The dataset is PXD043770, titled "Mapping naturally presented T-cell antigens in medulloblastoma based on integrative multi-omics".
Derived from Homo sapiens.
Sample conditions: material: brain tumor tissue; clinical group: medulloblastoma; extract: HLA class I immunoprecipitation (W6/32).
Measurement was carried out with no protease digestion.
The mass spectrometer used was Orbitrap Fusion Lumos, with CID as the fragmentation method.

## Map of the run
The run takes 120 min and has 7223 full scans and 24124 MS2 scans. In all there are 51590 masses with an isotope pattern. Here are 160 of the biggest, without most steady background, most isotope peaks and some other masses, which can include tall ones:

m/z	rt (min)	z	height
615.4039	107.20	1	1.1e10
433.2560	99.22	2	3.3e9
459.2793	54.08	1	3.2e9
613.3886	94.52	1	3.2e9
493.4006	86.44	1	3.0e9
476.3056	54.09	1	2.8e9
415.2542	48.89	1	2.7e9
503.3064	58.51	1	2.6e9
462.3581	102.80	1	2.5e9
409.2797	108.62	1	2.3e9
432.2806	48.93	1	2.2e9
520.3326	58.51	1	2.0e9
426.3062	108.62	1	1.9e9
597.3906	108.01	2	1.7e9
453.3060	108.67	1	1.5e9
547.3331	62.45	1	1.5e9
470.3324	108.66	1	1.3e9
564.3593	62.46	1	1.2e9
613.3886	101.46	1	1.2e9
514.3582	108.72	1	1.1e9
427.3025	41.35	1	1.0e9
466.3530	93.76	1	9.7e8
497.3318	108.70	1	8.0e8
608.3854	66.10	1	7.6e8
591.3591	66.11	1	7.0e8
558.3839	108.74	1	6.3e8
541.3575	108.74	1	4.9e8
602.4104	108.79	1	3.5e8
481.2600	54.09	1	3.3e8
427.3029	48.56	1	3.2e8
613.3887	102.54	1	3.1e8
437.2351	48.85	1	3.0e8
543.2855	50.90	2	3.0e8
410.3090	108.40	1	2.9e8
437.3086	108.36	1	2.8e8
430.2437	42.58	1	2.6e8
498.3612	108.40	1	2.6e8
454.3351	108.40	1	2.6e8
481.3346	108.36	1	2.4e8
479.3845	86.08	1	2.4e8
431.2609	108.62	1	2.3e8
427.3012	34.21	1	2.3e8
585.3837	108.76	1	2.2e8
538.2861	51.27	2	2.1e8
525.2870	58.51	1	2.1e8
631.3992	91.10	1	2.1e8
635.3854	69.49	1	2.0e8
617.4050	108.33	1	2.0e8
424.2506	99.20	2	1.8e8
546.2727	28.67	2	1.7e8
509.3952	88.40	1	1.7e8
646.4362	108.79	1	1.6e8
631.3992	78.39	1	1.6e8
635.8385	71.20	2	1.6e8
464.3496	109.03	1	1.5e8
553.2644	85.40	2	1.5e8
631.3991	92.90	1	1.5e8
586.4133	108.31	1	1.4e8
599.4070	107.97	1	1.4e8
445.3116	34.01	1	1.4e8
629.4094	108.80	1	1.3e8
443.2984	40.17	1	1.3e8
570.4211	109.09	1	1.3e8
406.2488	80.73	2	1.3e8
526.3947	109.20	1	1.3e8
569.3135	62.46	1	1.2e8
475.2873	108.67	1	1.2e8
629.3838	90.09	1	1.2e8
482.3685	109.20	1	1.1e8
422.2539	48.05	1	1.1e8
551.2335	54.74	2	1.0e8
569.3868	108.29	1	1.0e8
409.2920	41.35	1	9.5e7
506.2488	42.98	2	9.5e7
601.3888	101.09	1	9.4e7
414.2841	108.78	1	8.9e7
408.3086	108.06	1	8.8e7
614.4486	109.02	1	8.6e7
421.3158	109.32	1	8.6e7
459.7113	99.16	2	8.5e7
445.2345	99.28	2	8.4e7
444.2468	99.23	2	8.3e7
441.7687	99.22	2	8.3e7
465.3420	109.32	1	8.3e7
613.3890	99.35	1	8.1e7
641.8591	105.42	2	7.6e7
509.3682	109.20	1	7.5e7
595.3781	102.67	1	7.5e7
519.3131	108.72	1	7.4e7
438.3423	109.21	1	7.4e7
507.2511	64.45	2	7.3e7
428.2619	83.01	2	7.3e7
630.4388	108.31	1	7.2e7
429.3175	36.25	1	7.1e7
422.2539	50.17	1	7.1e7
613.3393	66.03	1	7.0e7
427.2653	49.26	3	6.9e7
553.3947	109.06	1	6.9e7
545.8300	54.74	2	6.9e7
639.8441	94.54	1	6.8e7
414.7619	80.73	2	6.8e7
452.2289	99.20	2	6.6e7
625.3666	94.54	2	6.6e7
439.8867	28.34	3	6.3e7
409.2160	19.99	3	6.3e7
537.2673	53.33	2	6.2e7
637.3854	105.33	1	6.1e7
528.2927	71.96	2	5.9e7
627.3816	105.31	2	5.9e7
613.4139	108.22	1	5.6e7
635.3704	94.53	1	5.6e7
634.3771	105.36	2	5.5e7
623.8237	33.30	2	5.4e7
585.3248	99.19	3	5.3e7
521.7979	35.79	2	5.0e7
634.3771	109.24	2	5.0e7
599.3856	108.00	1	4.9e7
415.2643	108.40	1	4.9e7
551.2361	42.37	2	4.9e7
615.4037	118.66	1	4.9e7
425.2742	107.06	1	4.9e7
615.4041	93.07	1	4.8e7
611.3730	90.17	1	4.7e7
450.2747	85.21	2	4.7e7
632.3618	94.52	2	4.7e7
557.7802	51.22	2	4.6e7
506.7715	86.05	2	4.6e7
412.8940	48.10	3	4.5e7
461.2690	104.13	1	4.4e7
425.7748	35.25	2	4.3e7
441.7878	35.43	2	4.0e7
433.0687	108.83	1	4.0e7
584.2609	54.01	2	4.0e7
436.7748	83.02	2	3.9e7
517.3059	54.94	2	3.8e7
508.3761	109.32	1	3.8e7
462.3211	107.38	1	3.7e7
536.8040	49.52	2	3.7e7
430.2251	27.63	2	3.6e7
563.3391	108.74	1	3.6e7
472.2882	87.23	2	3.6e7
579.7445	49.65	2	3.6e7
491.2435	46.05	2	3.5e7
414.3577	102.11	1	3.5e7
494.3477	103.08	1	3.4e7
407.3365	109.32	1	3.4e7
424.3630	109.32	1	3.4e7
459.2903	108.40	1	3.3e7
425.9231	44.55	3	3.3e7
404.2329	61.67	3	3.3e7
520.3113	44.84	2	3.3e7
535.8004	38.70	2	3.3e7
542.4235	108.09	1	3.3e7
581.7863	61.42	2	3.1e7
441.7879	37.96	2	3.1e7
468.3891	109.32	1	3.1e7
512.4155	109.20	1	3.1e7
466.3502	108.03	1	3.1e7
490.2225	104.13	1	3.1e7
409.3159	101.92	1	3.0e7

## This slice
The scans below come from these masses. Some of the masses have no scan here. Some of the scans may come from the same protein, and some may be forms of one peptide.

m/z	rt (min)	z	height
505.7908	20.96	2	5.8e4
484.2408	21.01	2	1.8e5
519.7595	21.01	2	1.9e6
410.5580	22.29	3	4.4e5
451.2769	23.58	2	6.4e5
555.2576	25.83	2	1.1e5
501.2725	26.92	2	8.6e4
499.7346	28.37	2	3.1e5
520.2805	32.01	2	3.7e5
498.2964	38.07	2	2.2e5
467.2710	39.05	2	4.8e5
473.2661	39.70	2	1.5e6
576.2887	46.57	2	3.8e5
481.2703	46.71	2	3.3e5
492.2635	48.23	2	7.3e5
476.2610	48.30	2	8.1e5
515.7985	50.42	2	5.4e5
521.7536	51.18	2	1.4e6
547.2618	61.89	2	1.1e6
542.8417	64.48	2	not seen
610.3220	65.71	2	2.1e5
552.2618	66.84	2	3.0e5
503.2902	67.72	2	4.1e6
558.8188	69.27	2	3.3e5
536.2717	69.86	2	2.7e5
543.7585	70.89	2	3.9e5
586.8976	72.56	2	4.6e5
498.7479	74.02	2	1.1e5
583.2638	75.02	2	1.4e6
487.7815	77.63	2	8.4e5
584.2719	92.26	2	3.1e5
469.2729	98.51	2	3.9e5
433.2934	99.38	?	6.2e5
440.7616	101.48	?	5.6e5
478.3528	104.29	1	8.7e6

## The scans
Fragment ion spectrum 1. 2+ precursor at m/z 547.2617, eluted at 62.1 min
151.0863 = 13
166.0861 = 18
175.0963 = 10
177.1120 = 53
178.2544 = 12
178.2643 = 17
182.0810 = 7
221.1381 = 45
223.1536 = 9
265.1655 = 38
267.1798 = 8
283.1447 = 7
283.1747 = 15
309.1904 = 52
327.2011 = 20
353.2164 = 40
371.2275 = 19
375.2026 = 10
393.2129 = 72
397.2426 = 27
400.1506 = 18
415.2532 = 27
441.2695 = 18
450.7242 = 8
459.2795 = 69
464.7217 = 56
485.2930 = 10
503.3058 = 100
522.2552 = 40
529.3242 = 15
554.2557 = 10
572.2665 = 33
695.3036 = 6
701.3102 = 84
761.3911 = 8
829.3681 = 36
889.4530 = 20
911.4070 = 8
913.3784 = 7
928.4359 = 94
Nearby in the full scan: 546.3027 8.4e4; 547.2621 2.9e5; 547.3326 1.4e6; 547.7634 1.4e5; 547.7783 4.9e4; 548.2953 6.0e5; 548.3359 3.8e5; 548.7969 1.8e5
Assigned peaks: b8 (928.44); b6 (701.31); y3 (393.21); y4 (522.26); b7 (829.37); b5 (572.27); y1 (166.09); b5-H2O (554.26); y3-H2O (375.20); b8-NH3 (911.41)
Interpretation: NEQSLEQVF (high)

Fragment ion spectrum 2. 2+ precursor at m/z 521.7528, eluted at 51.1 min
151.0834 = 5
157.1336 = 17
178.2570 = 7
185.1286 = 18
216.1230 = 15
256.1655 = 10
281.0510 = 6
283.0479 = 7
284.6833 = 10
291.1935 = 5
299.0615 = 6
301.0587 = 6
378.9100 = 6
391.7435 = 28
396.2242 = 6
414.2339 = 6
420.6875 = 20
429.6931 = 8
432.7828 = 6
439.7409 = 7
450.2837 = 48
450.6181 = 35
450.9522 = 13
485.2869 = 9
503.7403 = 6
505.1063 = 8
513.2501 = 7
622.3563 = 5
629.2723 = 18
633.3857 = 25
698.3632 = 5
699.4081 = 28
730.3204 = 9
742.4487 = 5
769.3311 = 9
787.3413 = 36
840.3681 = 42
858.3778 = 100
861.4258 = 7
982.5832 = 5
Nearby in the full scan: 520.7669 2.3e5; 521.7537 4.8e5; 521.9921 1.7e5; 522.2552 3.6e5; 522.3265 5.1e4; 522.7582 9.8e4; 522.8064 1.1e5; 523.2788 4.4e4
Assigned peaks: y7 (858.38); y7-H2O (840.37); y6 (787.34); y7-H2O 2+ (420.69); b2 (185.13); y4 (629.27); a2 (157.13); b3 (256.17); y6-H2O (769.33); y5 (730.32); y7 2+ (429.69); b8 (861.43); b5 (414.23); b5-H2O (396.22); b7 (698.36)
Interpretation: ALAGTFHYY (high)

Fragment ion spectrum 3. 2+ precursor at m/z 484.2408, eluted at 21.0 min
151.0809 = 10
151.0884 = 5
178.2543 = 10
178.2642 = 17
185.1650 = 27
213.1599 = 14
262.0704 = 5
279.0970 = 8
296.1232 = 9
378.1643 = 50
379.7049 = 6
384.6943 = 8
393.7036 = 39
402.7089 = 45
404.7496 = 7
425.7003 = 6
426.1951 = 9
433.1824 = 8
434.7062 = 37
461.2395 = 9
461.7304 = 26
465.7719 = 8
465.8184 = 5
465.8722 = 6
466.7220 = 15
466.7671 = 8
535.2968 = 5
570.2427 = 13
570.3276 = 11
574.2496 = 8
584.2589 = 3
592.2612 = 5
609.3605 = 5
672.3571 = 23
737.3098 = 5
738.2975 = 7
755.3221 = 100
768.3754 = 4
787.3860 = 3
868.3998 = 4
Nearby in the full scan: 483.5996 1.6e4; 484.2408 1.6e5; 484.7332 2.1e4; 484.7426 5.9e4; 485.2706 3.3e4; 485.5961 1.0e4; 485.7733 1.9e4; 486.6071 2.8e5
Assigned peaks: y6 (755.32); y6 2+ (378.16); b7 2+ (393.70); y7 2+ (434.71); a2 (185.17); b6 (672.36); b2 (213.16); y4 (570.24); y2 (296.12); y7-NH3 2+ (426.20); y2-NH3 (279.10); b7-H2O 2+ (384.69); y3 (433.18); y6-NH3 (738.30); b5 (535.30); y7 (868.40)
Interpretation: VLGQHHNY (high)

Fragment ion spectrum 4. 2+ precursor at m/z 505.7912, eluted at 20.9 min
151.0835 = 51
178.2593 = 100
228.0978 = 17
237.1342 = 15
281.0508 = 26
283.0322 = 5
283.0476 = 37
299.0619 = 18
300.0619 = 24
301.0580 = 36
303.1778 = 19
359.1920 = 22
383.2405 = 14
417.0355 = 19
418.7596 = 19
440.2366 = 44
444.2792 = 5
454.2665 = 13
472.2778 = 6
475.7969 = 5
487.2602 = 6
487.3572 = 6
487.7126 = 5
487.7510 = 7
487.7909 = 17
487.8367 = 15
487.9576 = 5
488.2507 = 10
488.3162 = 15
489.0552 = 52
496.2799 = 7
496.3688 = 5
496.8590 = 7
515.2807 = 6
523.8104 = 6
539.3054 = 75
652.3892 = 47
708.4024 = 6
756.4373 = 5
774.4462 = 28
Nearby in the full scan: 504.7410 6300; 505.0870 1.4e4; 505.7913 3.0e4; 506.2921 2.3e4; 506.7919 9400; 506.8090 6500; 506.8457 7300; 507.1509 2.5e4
Assigned peaks: y4 (539.31); y5 (652.39); y3 (440.24); b4 (359.19); y2 (303.18); y7 2+ (418.76); b3-H2O (228.10); y6 2+ (383.24); b5-H2O (454.27); b7 (708.40); b5 (472.28); a5 (444.28)
Interpretation: SSALIVHQR (high)

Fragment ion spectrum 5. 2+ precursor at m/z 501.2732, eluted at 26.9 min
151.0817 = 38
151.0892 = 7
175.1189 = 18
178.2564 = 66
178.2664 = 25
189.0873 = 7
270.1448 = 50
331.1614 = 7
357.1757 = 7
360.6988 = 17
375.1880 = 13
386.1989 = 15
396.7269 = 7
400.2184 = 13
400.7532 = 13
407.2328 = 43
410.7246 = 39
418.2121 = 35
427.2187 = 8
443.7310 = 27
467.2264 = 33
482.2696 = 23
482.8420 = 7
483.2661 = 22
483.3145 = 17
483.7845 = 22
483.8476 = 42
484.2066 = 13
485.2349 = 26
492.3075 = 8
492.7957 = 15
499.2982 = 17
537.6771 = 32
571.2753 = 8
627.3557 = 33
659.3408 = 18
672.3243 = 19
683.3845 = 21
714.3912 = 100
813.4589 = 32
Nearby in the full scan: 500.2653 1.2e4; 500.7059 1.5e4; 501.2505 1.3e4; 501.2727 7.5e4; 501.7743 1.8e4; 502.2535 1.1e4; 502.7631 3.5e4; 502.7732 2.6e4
Assigned peaks: y6 (714.39); b3-H2O (270.14); y7 2+ (407.23); y5 (627.36); y7 (813.46); b5-H2O (485.23); y4-NH3 (482.27); y1 (175.12); y4 (499.30); b4 (375.19); b4-H2O (357.18); b2 (189.09)
Interpretation: STVSQPNLR (high)

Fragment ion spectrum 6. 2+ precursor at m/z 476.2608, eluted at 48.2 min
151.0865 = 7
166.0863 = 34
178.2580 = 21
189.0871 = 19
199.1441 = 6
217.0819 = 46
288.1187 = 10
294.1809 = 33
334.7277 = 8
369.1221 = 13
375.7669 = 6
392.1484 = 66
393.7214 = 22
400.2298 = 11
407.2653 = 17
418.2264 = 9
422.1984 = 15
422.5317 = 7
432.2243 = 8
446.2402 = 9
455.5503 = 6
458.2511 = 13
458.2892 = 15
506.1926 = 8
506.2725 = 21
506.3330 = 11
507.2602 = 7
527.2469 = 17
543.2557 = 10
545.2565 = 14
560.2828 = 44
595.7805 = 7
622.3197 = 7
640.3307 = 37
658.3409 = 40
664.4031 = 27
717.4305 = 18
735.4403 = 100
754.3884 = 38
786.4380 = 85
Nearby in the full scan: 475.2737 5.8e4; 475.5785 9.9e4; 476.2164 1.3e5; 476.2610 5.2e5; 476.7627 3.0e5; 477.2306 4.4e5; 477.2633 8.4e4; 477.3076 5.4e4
Assigned peaks: y6 (735.44); b7 (786.44); b2 (217.08); b6 (658.34); b6-H2O (640.33); y1 (166.09); y2 (294.18); y5 (664.40); b7 2+ (393.72); a2 (189.09); y6-H2O (717.43); y3 (407.27); b5-H2O (527.25); b5 (545.26); b3 (288.12)
Interpretation: TDAKELKF (medium)

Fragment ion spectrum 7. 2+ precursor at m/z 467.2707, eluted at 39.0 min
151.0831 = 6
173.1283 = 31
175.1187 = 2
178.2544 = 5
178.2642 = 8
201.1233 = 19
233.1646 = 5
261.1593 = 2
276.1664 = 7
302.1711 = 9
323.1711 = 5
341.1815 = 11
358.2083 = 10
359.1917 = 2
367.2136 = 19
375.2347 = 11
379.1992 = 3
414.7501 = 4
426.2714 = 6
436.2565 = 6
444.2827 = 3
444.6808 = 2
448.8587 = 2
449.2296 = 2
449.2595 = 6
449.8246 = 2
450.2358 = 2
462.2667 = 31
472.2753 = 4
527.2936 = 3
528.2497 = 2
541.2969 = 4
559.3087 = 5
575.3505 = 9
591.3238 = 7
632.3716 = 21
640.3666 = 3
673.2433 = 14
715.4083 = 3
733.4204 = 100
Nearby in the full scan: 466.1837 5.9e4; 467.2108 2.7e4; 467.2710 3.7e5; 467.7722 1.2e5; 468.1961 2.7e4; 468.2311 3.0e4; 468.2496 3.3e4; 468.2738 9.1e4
Assigned peaks: no ion series assigned
Interpretation: unassigned

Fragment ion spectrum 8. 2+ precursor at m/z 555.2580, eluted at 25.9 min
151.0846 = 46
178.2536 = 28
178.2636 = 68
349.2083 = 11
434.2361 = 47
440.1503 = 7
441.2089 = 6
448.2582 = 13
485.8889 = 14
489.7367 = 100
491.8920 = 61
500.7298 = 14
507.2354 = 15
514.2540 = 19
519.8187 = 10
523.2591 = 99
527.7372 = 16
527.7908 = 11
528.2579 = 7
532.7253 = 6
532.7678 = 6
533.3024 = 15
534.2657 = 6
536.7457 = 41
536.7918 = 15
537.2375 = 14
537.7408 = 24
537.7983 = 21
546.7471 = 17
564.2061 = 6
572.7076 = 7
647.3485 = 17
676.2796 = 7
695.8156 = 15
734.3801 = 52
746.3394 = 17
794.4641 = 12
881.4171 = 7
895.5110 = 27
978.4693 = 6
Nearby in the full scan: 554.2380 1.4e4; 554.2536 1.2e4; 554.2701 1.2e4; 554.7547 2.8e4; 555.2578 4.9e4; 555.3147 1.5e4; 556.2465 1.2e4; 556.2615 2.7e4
Assigned peaks: y9 2+ (489.74); parent-CH4SO 2+ (523.26); y7 (734.38); y4 (434.24); y6 (647.35); parent-NH3 2+ (546.75); y5 (533.30); y8 (881.42); b6 (676.28); y9 (978.47); y8 2+ (441.21)
Interpretation: MPM(+15.99)SNVGTTR (high)

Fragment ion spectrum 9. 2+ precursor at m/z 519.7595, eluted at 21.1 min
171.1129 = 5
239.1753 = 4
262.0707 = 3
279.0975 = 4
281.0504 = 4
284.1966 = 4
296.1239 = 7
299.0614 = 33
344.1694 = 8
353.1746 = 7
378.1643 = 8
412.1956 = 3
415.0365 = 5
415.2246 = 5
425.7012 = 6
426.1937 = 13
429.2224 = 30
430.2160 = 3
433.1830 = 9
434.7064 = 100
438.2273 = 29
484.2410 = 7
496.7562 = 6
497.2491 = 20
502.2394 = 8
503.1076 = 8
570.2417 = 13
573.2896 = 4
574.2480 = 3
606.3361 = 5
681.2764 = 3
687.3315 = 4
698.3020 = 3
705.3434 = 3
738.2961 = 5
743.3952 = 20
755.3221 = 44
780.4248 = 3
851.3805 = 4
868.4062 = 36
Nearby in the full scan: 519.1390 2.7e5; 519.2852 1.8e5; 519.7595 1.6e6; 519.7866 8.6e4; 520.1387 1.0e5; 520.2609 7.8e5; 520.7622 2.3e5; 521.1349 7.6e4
Compared with scan 3, the neutral mass is about 71.04 Da heavier. Shared peaks include that scan's y2, y3, y4, y6, y6 2+, y7 and y7 2+. Moved by the same mass, divided by the ion's charge: scan 3's b2 to 284.20 (b3 here), b5 to 606.34 (b6 here), b6 to 743.40 (b7 here), b7 2+ to 429.22 (b8 2+ here).
Assigned peaks: y7 2+ (434.71); y6 (755.32); y7 (868.41); b8 2+ (429.22); b7 (743.40); y7-NH3 2+ (426.19); y4 (570.24); y3 (433.18); y6 2+ (378.16); y2 (296.12); y8 2+ (484.24); b2 (171.11); b6 (606.34); y6-NH3 (738.30); b3 (284.20); y2-NH3 (279.10); y7-NH3 (851.38); y5 (698.30); y5-NH3 (681.28)
Interpretation: AVLGQHHNY (high)

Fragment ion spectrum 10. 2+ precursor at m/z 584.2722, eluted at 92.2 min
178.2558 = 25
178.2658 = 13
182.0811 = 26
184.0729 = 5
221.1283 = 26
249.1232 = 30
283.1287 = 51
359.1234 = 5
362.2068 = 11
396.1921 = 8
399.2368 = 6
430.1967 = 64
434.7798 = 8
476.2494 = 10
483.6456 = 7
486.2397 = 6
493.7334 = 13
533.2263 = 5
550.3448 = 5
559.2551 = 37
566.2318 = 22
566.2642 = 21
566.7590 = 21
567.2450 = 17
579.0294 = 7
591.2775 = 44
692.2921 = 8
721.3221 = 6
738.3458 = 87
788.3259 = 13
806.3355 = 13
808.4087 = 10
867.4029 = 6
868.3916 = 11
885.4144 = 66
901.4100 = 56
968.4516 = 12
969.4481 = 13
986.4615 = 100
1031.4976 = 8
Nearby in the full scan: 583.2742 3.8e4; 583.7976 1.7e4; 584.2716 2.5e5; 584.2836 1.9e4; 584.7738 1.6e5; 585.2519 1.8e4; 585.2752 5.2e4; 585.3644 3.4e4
Assigned peaks: b8 (986.46); b6 (738.35); b7 (885.41); y3 (430.20); y7-H2O (901.41); y2 (283.13); b5 (591.28); y4-H2O (559.26); b2 (249.12); a2 (221.13); y1 (182.08); b8-H2O iso1 (969.45); y6 (806.34); y6-H2O (788.33); b8-H2O (968.45); b7-NH3 (868.39); b3 (362.21); b4 (476.25); y5 (692.29); int(FFT) (396.19); b6-NH3 (721.32); b7-H2O (867.40)
Interpretation: TFINDFFTY (high)

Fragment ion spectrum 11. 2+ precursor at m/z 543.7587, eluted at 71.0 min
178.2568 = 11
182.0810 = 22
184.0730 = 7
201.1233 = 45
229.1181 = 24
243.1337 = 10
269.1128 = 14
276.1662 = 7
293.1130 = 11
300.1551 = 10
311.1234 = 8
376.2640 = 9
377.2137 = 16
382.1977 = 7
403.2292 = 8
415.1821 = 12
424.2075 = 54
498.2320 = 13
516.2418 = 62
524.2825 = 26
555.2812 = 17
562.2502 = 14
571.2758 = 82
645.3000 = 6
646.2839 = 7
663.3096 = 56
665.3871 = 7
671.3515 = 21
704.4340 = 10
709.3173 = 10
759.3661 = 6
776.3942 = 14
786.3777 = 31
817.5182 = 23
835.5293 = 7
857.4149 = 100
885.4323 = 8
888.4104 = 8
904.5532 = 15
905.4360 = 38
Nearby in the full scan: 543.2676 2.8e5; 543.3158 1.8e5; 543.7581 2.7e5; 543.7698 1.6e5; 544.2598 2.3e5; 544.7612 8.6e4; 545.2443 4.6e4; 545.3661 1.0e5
Assigned peaks: y4 (571.28); b5 (516.24); b6 (663.31); y3 (424.21); int(SL) (201.12); b8 (905.44); y1 (182.08); b7 (776.39); b5-H2O (498.23); y2-H2O (293.11); int(LE) (243.13); y2 (311.12); b8-NH3 (888.41); y7 (885.43); b2-H2O (184.07); b6-NH3 (646.28); b7-NH3 (759.37); b6-H2O (645.30)
Interpretation: SNNSLFLEY (high)
Probably co-isolated: DIADFFTTR, 2+, precursor 543.27. Ions: b2 (229.12); y2 (276.17); b3 (300.16); y3 (377.21); b4 (415.18); y4 (524.28); b5 (562.25); y5 (671.35); b6 (709.32); y6 (786.38); y7 (857.41)

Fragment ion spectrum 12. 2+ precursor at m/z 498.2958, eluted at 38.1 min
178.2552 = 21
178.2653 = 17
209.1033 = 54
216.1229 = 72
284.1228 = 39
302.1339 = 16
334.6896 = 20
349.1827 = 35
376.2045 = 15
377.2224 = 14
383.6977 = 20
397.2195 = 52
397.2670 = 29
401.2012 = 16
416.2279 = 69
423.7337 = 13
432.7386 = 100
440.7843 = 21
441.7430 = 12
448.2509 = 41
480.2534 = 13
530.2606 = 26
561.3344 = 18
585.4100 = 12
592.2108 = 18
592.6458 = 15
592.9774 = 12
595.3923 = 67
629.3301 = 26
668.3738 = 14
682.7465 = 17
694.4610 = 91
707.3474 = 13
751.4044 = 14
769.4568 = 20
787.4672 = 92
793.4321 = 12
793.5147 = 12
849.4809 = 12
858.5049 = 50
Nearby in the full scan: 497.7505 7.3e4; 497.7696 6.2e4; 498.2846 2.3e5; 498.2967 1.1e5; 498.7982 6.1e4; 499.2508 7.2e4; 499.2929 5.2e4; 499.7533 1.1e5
Assigned peaks: y6 (694.46); y5 (595.39); b3-H2O (284.12); y7 2+ (397.27); y8 2+ (440.78); b3 (302.13); b4 (401.20); b8 (849.48)
Interpretation: DSVVVHVLK (high)
Probably co-isolated: HASDRIIAL, 2+, precursor 498.28. Ions: b2 (209.10); y5 (585.41); y7 (787.47); b7 (793.43); y8 (858.50)

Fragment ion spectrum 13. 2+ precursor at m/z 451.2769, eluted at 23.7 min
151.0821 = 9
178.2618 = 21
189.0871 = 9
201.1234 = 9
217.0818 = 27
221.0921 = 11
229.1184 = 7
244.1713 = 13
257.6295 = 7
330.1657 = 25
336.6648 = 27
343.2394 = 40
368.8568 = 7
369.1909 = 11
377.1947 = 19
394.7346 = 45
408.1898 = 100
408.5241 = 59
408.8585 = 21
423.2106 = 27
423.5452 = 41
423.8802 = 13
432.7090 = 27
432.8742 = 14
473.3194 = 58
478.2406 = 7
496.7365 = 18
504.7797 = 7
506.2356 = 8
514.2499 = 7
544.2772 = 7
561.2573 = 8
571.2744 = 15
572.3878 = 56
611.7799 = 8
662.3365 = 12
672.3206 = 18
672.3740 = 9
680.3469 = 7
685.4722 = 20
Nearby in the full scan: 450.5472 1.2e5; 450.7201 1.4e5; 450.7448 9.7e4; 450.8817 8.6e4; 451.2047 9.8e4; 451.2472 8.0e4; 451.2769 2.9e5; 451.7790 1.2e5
Assigned peaks: y4 (473.32); y5 (572.39); y6 2+ (343.24); b2 (217.08); b3 (330.17); y6 (685.47); a2 (189.09)
Interpretation: SEIVGKRI (medium)

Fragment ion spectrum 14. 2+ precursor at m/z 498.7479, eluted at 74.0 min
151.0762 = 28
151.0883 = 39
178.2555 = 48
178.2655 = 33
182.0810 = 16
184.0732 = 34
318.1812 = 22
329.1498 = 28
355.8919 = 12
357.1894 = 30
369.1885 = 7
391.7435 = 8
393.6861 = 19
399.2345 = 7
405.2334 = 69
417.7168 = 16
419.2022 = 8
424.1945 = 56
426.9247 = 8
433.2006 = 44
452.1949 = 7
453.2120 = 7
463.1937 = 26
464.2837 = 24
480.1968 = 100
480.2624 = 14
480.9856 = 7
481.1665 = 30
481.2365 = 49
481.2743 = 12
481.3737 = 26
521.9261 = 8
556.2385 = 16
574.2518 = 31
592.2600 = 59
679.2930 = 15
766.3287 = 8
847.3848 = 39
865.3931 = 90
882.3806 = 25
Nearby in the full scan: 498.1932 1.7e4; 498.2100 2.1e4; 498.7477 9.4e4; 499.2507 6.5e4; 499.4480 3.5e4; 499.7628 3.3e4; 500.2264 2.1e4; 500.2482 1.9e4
Assigned peaks: b8 (865.39); y4 (405.23); b5 (592.26); b8-H2O (847.38); b5-H2O (574.25); b6 (679.29); b7 (766.33)
Interpretation: EEFSVSSVL (high)

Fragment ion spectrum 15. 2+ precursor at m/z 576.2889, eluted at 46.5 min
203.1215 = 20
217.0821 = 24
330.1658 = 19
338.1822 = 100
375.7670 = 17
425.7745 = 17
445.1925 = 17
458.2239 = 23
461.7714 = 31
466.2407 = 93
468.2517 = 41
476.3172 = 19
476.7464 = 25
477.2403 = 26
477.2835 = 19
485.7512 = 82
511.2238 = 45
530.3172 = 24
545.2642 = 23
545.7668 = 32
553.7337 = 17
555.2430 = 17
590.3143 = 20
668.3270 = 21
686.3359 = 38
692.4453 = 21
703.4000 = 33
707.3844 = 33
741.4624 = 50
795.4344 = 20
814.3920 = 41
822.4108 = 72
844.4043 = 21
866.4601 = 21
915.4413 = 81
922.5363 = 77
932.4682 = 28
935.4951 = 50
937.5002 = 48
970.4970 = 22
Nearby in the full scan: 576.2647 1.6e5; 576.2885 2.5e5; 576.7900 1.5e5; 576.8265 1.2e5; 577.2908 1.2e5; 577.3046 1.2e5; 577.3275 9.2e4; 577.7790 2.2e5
Assigned peaks: y2 (338.18); y3 (466.24); b8 2+ (485.75); y6 (822.41); y7 (935.50); b7 (814.39); y7 2+ (468.25); b6 (686.34); y5 (707.38); b8-NH3 2+ (477.24); b8-H2O 2+ (476.75); b2 (217.08); b8 (970.50); b6-H2O (668.33); b3 (330.17); b5-H2O (555.24); b4 (445.19)
Interpretation: SELDQIQRY (high)

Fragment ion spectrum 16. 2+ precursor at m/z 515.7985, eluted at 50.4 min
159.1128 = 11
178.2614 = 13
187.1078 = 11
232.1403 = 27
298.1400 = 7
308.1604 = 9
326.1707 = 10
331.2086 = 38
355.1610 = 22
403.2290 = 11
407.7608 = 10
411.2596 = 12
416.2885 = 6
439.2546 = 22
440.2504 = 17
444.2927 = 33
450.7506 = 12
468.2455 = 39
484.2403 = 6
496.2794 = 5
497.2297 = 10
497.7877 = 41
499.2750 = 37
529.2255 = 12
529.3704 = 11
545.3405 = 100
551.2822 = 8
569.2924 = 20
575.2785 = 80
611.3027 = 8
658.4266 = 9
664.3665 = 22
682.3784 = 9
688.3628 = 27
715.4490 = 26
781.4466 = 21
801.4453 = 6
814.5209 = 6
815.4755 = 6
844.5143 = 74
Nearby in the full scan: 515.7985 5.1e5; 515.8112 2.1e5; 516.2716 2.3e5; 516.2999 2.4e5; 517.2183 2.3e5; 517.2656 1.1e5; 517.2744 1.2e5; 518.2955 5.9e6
Assigned peaks: y5 (545.34); b5-H2O (468.25); y3 (331.21); y4 (444.29); y2 (232.14); y7 (715.45); b4-H2O (355.16); b8-H2O (781.45); b6-H2O (569.29); int(SV-CO) (159.11); int(SV) (187.11); y8 2+ (407.76); y6 (658.43); b7-H2O (682.38); b3-H2O (298.14); y8 (814.52)
Interpretation: ESVGLTLVGR (high)

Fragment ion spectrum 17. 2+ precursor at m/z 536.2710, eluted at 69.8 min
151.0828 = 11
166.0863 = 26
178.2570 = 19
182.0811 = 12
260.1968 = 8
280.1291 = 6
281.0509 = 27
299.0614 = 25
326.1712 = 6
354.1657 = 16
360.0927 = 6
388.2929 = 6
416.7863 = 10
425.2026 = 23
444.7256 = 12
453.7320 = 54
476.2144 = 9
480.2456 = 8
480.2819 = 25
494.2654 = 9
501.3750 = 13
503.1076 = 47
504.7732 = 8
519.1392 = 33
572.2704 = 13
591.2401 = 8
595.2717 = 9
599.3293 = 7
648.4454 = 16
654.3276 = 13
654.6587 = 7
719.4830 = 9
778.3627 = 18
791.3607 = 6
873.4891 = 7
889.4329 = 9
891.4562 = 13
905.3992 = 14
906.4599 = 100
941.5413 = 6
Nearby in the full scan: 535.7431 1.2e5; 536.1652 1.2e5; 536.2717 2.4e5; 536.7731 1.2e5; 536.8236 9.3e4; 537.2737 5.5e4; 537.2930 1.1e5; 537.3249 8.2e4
Assigned peaks: no ion series assigned
Interpretation: none found
Part of the spectrum fits: AEFQDSLNF, 2+, precursor 535.74. Ions: y1 (166.09); y2 (280.13); b4 (476.21); y4 (480.25); b5 (591.24); y5 (595.27); b7 (791.36); b8 (905.40)

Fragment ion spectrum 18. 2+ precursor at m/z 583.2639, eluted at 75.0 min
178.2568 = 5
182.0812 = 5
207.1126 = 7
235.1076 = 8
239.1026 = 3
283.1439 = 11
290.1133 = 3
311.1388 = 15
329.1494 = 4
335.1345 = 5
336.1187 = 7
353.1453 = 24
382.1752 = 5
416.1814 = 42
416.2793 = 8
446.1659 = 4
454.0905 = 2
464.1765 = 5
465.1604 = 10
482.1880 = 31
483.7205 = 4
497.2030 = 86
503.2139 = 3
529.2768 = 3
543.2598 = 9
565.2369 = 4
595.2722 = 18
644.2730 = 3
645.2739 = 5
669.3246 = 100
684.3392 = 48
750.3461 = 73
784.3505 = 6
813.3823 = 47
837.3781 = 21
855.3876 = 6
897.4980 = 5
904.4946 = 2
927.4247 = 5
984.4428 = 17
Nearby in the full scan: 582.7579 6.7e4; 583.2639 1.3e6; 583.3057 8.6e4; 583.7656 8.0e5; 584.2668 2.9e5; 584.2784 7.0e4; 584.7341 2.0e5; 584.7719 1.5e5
Assigned peaks: y6 (669.32); b4 (497.20); b7 (750.35); y3 (416.18); b8 (837.38); b9 (984.44); b2 (311.14); a2 (283.14); int(YA) (235.11); int(YA-CO) (207.11); y8 (855.39); y7 (784.35); y1 (182.08); b3 (382.18); y2 (329.15)
Interpretation: FYADPGVSFY (high)
Probably co-isolated: YFPYLENGY, 2+, precursor 583.26. Ions: y2 (239.10); y3 (353.15); y4 (482.19); y5 (595.27); b5 (684.34); b6 (813.38); b7 (927.42)

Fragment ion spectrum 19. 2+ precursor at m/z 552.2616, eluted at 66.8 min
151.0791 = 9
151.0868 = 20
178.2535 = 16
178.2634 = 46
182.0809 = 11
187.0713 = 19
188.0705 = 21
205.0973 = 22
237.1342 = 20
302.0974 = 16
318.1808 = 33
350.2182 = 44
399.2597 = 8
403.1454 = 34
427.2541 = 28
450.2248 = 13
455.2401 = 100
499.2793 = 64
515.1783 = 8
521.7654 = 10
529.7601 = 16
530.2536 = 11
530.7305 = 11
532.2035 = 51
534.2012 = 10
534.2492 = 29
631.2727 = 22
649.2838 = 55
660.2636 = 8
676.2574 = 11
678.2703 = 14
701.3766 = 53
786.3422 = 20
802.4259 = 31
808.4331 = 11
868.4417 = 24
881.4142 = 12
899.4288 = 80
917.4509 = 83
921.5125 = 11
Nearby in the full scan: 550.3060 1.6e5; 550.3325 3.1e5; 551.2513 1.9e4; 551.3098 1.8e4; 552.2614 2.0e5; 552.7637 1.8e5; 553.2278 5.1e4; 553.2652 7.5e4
Assigned peaks: y3 (455.24); y7 (917.45); b8 (899.43); b6 (649.28); y5 (701.38); b5-H2O (532.20); int(VHI) (350.22); b4 (403.15); y2 (318.18); y6 (802.43); y1 (205.10); b6-H2O (631.27); int(VH) (237.13); b7 (786.34); b2 (187.07); b3 (302.10); b8-H2O (881.41)
Interpretation: GEDTFVHIW (high)

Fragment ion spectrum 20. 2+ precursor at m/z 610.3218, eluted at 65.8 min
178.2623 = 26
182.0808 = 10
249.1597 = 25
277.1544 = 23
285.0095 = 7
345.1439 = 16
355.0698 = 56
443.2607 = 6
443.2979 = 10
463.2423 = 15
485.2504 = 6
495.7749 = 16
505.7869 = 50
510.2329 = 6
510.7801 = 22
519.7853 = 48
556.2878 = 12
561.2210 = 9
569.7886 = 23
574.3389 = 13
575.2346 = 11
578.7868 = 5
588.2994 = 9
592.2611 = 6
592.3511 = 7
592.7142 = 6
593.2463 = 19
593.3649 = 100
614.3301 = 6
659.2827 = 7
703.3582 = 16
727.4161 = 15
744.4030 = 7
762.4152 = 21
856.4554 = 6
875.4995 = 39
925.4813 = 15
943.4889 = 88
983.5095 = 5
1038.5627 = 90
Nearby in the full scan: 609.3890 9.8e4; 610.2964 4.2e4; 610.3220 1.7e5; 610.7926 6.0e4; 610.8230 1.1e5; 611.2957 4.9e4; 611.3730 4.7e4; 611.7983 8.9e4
Assigned peaks: b8 (1038.56); y7 (943.49); b8 2+ (519.79); b7 (875.50); a2 (249.16); b2 (277.15); b8-H2O 2+ (510.78); b6 (762.42); y2 (345.14); y5 (727.42); y7-H2O 2+ (463.24); y7-H2O (925.48); y1 (182.08); b5-H2O (588.30); b6-H2O (744.40); y6 (856.46); y4 (614.33)
Interpretation: LYSELRLYY (high)

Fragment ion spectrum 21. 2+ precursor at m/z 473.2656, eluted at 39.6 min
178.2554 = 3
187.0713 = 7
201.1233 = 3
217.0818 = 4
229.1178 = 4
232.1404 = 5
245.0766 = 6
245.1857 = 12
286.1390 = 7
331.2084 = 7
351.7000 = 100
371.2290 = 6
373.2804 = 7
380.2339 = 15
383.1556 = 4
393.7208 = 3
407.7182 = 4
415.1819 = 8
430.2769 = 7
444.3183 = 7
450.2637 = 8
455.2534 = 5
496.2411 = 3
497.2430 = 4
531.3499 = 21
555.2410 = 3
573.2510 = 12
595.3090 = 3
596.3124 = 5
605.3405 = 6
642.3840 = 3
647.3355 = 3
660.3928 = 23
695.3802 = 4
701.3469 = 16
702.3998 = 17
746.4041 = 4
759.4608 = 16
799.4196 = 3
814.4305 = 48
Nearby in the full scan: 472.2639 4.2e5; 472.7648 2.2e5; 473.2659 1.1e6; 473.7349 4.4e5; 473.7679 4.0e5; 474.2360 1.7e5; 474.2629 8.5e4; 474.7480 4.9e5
Assigned peaks: b8 (814.43); y6 (660.39); y5 (531.35); b7 (701.35); y7 (759.46); y7 2+ (380.23); y2 (245.19); b6 (573.25); b4 (415.18); b3 (286.14); b2 (187.07); y4 (444.32); y3 (373.28); y7-H2O 2+ (371.23); int(EV) (229.12); b8 2+ (407.72); int(ES) (217.08); y6-H2O (642.38); int(EV-CO) (201.12); b6-H2O (555.24)
Interpretation: GEVESAKLI (high)

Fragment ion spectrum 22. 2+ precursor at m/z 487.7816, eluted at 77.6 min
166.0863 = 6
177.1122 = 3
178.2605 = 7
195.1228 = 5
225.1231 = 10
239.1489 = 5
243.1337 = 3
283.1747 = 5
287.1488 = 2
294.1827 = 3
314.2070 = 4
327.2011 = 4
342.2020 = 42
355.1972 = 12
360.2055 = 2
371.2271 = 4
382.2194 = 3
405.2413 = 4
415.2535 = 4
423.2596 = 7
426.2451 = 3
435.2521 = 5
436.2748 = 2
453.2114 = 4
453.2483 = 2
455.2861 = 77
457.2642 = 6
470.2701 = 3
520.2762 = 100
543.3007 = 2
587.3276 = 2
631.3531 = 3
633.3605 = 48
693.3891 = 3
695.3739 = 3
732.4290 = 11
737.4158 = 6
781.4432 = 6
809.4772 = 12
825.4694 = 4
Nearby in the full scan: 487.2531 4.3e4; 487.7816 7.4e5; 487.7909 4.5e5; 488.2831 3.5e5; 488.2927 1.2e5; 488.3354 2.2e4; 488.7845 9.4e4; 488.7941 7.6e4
Assigned peaks: y4 (520.28); b4 (455.29); y5 (633.36); b3 (342.20); b7 (809.48); int(PEK) (355.20); y6 (732.43); b2-H2O (225.12); y7 2+ (423.26); y1 (166.09); a3 (314.21); b7 2+ (405.24); b2 (243.13); y2 (294.18)
Interpretation: (+42.01)-SLVIPEKF (high)

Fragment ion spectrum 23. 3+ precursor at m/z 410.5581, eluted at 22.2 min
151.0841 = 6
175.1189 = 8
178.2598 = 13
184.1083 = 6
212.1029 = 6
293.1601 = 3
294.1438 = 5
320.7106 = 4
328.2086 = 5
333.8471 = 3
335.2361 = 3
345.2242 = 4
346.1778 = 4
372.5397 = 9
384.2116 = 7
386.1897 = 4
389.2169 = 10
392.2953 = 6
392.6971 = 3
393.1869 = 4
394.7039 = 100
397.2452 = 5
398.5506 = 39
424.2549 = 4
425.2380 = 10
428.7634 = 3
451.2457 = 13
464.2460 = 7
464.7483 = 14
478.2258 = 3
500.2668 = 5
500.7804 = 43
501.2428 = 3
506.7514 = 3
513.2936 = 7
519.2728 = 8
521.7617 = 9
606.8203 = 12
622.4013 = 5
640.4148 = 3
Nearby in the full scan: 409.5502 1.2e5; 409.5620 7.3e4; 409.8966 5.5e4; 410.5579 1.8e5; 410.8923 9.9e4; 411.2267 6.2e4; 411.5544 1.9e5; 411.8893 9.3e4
Assigned peaks: y7 2+ (394.70); y9 2+ (500.78); y8 2+ (451.25); b4-NH3 (425.24); b10-H2O 2+ (519.27); y1 (175.12); b2-H2O (212.10); b4-H2O (424.25); y7-NH3 2+ (386.19); y6 2+ (346.18); y4 (478.23)
Interpretation: QTVLPGRSSER (high)

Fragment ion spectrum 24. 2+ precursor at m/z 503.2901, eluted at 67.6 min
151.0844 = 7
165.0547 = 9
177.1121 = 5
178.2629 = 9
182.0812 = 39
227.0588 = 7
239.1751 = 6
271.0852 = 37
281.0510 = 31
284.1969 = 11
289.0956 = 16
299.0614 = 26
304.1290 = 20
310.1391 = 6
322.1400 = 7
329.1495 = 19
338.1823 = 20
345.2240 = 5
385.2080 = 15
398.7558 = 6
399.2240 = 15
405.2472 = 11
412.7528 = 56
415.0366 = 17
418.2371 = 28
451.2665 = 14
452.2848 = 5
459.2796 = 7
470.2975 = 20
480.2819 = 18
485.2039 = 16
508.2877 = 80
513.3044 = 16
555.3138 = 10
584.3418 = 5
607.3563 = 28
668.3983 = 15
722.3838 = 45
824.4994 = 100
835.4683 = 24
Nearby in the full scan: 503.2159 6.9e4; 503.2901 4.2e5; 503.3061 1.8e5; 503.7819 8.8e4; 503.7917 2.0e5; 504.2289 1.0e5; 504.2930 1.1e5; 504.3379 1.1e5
Assigned peaks: b8 (824.50); y4 (508.29); b8 2+ (412.75); y6 (722.38); y1 (182.08); y7 2+ (418.24); y5 (607.36); y7 (835.47); y2 (338.18); b5-H2O (480.28); int(LDVG) (385.21); b4 (399.22); b7 (668.40); y3 (451.27); b3 (284.20); b6 (555.31)
Interpretation: GLLDVGLRY (high)

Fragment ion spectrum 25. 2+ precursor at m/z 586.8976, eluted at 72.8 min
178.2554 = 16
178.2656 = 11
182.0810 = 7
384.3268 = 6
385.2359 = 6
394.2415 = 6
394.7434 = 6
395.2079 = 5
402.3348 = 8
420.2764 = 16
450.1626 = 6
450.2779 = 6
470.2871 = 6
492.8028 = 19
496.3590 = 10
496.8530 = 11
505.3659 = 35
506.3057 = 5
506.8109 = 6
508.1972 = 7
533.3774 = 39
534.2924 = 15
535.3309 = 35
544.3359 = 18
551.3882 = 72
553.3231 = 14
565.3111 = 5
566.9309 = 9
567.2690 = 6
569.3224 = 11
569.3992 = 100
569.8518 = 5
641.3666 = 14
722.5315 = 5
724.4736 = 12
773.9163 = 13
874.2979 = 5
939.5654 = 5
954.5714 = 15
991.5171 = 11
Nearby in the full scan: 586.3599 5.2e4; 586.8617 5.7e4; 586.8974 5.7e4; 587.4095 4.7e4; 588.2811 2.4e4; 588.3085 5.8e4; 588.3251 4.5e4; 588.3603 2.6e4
Assigned peaks: b4 (496.36); y1 (182.08); b6 (722.53)
Interpretation: RLLLLLLRY (fairly high)

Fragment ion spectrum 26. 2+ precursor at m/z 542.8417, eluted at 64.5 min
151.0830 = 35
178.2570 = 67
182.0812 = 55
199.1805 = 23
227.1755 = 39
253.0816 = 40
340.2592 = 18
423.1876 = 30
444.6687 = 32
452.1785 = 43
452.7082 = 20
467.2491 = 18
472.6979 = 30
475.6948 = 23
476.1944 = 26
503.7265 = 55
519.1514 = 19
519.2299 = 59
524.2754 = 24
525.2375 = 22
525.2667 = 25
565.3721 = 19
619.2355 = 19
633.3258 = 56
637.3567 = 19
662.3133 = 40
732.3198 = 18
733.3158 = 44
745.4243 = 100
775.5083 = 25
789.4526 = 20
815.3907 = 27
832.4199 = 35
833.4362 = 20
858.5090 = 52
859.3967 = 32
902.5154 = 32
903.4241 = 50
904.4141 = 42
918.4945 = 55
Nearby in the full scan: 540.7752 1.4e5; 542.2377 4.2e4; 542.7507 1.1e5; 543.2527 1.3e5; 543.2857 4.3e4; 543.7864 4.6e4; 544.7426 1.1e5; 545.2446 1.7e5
Assigned peaks: y6 (745.42); y1 (182.08); y7 (858.51); b2 (227.18); a2 (199.18); b5 (565.37); b3 (340.26)
Interpretation: LLLQPKIPY (fairly high)

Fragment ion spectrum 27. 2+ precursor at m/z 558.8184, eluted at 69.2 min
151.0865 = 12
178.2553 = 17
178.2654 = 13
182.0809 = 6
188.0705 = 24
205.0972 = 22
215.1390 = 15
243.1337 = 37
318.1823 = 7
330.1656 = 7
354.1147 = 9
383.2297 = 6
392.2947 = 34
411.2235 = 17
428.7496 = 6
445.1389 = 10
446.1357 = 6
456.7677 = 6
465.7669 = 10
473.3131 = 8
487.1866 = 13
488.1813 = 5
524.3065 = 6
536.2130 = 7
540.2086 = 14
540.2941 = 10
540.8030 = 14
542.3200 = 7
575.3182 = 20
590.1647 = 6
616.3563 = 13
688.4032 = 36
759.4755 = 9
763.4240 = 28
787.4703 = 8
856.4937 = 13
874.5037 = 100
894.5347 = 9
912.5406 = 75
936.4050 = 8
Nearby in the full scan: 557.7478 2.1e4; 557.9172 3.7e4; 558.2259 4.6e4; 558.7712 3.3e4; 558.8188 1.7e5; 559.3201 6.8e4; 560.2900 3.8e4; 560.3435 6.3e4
Assigned peaks: y7 (874.50); b8 (912.54); b2 (243.13); y5 (688.40); y1 (205.10); y4 (575.32); b4-H2O (411.22); a2 (215.14); y7-H2O (856.49); b8-H2O (894.53); y6 (787.47); y2 (318.18); b5 (542.32); b3 (330.17); b5-H2O (524.31); y7-H2O 2+ (428.75)
Interpretation: IESVIKELW (high)

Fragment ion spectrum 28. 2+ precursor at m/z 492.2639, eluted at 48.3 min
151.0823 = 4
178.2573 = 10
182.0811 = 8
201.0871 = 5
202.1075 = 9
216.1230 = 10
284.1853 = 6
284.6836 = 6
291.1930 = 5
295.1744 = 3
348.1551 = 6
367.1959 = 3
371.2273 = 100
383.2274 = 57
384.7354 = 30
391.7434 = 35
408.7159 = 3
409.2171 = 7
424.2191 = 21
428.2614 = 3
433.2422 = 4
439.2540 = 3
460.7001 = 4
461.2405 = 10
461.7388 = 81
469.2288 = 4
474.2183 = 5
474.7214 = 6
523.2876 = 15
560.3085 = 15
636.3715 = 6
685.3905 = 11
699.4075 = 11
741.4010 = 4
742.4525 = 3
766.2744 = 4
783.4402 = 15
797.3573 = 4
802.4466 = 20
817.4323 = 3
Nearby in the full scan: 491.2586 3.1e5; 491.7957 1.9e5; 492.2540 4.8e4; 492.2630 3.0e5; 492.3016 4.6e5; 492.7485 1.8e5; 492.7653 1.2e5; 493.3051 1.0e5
Assigned peaks: y4 (424.22); b8 (802.45); y5 (523.29); b5 (560.31); y7 (783.44); b4 (461.24); y1 (182.08); y6 (636.37); b3 (348.16); b2 (201.09); a4 (433.24); y3 (367.20)
Interpretation: AEFIVGGKY (high)

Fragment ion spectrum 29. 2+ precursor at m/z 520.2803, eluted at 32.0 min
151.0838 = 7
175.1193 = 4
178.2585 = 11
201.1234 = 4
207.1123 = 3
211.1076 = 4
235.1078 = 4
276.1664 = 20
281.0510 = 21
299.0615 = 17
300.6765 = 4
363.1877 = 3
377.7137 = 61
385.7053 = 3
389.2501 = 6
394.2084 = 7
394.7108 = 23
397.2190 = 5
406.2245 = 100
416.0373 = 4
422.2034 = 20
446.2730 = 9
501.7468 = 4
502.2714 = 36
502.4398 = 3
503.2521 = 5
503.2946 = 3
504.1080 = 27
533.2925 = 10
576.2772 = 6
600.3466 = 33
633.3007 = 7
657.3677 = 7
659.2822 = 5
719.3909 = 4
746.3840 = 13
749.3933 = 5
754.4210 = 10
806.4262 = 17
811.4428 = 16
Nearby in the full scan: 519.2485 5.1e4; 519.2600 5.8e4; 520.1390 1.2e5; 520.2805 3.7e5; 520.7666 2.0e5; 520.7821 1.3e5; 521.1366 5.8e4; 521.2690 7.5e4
Assigned peaks: y9 2+ (406.22); y8 2+ (377.71); y6 (600.35); b5-H2O (422.20); y2 (276.17); y9 (811.44); b9-H2O (746.38); y8 (754.42); y4 (446.27); y7 (657.37); b8-H2O (633.30); b7-H2O (576.28); y3 (389.25); y9-H2O 2+ (397.22); b2-H2O (211.11); y6 2+ (300.68); a2 (201.12); y1 (175.12); y5 (503.29)
Interpretation: EVGPGPGGITR (high)

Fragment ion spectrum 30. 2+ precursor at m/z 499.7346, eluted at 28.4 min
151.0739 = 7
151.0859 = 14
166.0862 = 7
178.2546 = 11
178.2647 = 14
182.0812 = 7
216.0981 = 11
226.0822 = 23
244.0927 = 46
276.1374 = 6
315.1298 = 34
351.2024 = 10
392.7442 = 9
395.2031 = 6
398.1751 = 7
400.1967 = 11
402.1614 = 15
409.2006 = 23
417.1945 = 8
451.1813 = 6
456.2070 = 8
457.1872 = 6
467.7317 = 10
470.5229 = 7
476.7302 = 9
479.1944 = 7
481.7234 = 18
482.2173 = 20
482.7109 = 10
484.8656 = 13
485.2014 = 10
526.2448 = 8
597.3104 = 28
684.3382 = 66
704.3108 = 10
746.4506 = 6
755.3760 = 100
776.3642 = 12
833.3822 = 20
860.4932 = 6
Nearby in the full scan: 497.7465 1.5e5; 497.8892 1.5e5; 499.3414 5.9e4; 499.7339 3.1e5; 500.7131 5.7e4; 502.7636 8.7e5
Assigned peaks: y7 (755.38); y6 (684.34); b2 (244.09); b3 (315.13); y5 (597.31); b2-H2O (226.08); b8 (833.38); b4 (402.16); b7 (776.36); a2 (216.10); parent-CH4SO 2+ (467.73); y3 (351.20); b8 2+ (417.19); y1 (166.09); int(M(+15.99)K) (276.14)
Interpretation: NEASVM(+15.99)KGF (high)

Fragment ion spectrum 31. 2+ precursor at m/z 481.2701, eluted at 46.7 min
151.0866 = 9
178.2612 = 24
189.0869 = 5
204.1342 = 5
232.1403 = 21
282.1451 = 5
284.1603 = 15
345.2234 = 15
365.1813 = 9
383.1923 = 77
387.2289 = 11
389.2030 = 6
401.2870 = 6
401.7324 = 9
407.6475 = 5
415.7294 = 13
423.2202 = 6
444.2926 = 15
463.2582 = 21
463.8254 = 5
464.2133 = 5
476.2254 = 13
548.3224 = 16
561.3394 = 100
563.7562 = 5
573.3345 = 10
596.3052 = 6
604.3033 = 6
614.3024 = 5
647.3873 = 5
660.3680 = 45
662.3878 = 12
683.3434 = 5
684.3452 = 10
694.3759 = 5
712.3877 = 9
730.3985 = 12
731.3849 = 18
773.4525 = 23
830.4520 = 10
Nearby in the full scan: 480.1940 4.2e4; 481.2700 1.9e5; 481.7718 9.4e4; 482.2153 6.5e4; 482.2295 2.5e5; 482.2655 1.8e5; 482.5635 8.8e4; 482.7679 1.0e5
Assigned peaks: y6 (660.37); y7 (773.45); y2 (232.14); y4 (444.29); y3 (345.22); b3-H2O (284.16); b7 (730.40); y7 2+ (387.23); y5 (573.33); b7-H2O (712.39); b4 (389.20); b2 (189.09)
Interpretation: STISEVLGR (high)

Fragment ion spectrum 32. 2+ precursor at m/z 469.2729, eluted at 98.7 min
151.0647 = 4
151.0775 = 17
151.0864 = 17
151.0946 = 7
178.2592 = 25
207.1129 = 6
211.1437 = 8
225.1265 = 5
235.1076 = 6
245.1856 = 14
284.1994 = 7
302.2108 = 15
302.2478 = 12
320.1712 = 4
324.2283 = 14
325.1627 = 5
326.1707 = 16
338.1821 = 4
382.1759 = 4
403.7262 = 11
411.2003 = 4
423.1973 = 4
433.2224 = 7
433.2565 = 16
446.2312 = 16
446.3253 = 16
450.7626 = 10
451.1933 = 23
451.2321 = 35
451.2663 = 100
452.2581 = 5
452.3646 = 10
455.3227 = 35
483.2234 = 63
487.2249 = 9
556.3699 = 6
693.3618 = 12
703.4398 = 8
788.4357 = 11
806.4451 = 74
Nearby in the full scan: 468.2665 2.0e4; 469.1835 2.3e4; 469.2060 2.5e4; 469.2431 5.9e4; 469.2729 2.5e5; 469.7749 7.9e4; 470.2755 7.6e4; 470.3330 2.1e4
Assigned peaks: b7 (806.45); b4 (483.22); y4 (455.32); y2 (245.19); int(PLL) (324.23); b6 (693.36); b7-H2O (788.44); y6 (703.44); b2 (235.11); a2 (207.11); y5 (556.37); b3 (382.18)
Interpretation: SFFTPLLL (high)

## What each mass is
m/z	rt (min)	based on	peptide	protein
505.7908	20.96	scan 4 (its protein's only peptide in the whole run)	SSALIVHQR	ZNF10 (rests on one peptide)
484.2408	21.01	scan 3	VLGQHHNY	LY6G6F
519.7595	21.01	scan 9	AVLGQHHNY	LY6G6F
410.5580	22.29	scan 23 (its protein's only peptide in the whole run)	QTVLPGRSSER	ZEB1 (rests on one peptide)
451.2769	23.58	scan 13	SEIVGKRI (uncertain)	RPS7, if the peptide is right
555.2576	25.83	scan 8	MPM(+15.99)SNVGTTR	BCL9L
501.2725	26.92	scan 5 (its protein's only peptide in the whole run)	STVSQPNLR	CCNYL1 (rests on one peptide)
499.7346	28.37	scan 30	NEASVM(+15.99)KGF	INSR
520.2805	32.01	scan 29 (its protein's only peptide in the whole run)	EVGPGPGGITR	TFB1M (rests on one peptide)
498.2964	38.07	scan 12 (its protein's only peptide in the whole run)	DSVVVHVLK	FAAH (rests on one peptide)
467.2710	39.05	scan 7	unknown	-
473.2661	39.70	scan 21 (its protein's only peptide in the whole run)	GEVESAKLI	ELAVL1 (rests on one peptide)
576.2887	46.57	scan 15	SELDQIQRY	C2CD3
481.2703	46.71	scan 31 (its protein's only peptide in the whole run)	STISEVLGR	ZFAT (rests on one peptide)
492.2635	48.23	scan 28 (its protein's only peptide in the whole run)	AEFIVGGKY	CSNK1A1 (rests on one peptide)
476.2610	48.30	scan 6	TDAKELKF (uncertain)	-
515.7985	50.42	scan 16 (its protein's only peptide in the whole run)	ESVGLTLVGR	ATP9A (rests on one peptide)
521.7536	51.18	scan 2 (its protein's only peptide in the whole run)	ALAGTFHYY	NSDHL (rests on one peptide)
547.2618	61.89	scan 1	NEQSLEQVF	CIRBP
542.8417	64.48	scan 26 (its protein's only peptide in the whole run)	LLLQPKIPY	ANGEL2 (rests on one peptide)
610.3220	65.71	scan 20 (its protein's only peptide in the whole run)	LYSELRLYY	GPC1 (rests on one peptide)
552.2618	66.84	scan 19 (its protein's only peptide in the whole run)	GEDTFVHIW	WDR54 (rests on one peptide)
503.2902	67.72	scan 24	GLLDVGLRY	C2CD3
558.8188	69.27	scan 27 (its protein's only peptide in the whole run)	IESVIKELW	TENT4B (rests on one peptide)
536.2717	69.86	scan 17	unknown	-
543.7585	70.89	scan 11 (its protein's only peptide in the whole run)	SNNSLFLEY	AMPD1 (or a close relative) (rests on one peptide)
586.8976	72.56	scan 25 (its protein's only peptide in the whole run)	RLLLLLLRY	JAM2 (rests on one peptide)
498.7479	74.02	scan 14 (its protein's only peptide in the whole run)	EEFSVSSVL	CDC42BPA (rests on one peptide)
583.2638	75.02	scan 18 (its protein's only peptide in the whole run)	FYADPGVSFY	MTURN (rests on one peptide)
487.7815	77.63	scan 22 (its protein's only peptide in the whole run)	(+42.01)-SLVIPEKF	RPS18 (rests on one peptide)
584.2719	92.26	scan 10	TFINDFFTY	PADI4
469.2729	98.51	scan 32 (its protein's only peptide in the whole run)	SFFTPLLL	TMEM128 (rests on one peptide)
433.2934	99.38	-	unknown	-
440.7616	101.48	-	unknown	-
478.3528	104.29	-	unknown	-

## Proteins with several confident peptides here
- Scans 3 and 9: 2 peptides of Lymphocyte antigen 6 complex locus protein G6f (LY6G6F, Q5SQ64). These scans cover residues 107-115 of its 297 residues.
- Scans 15 and 24: 2 peptides of C2 domain-containing protein 3 (C2CD3, Q4AC94). These scans cover residues 1173-1181 and 1891-1899 of its 2353 residues.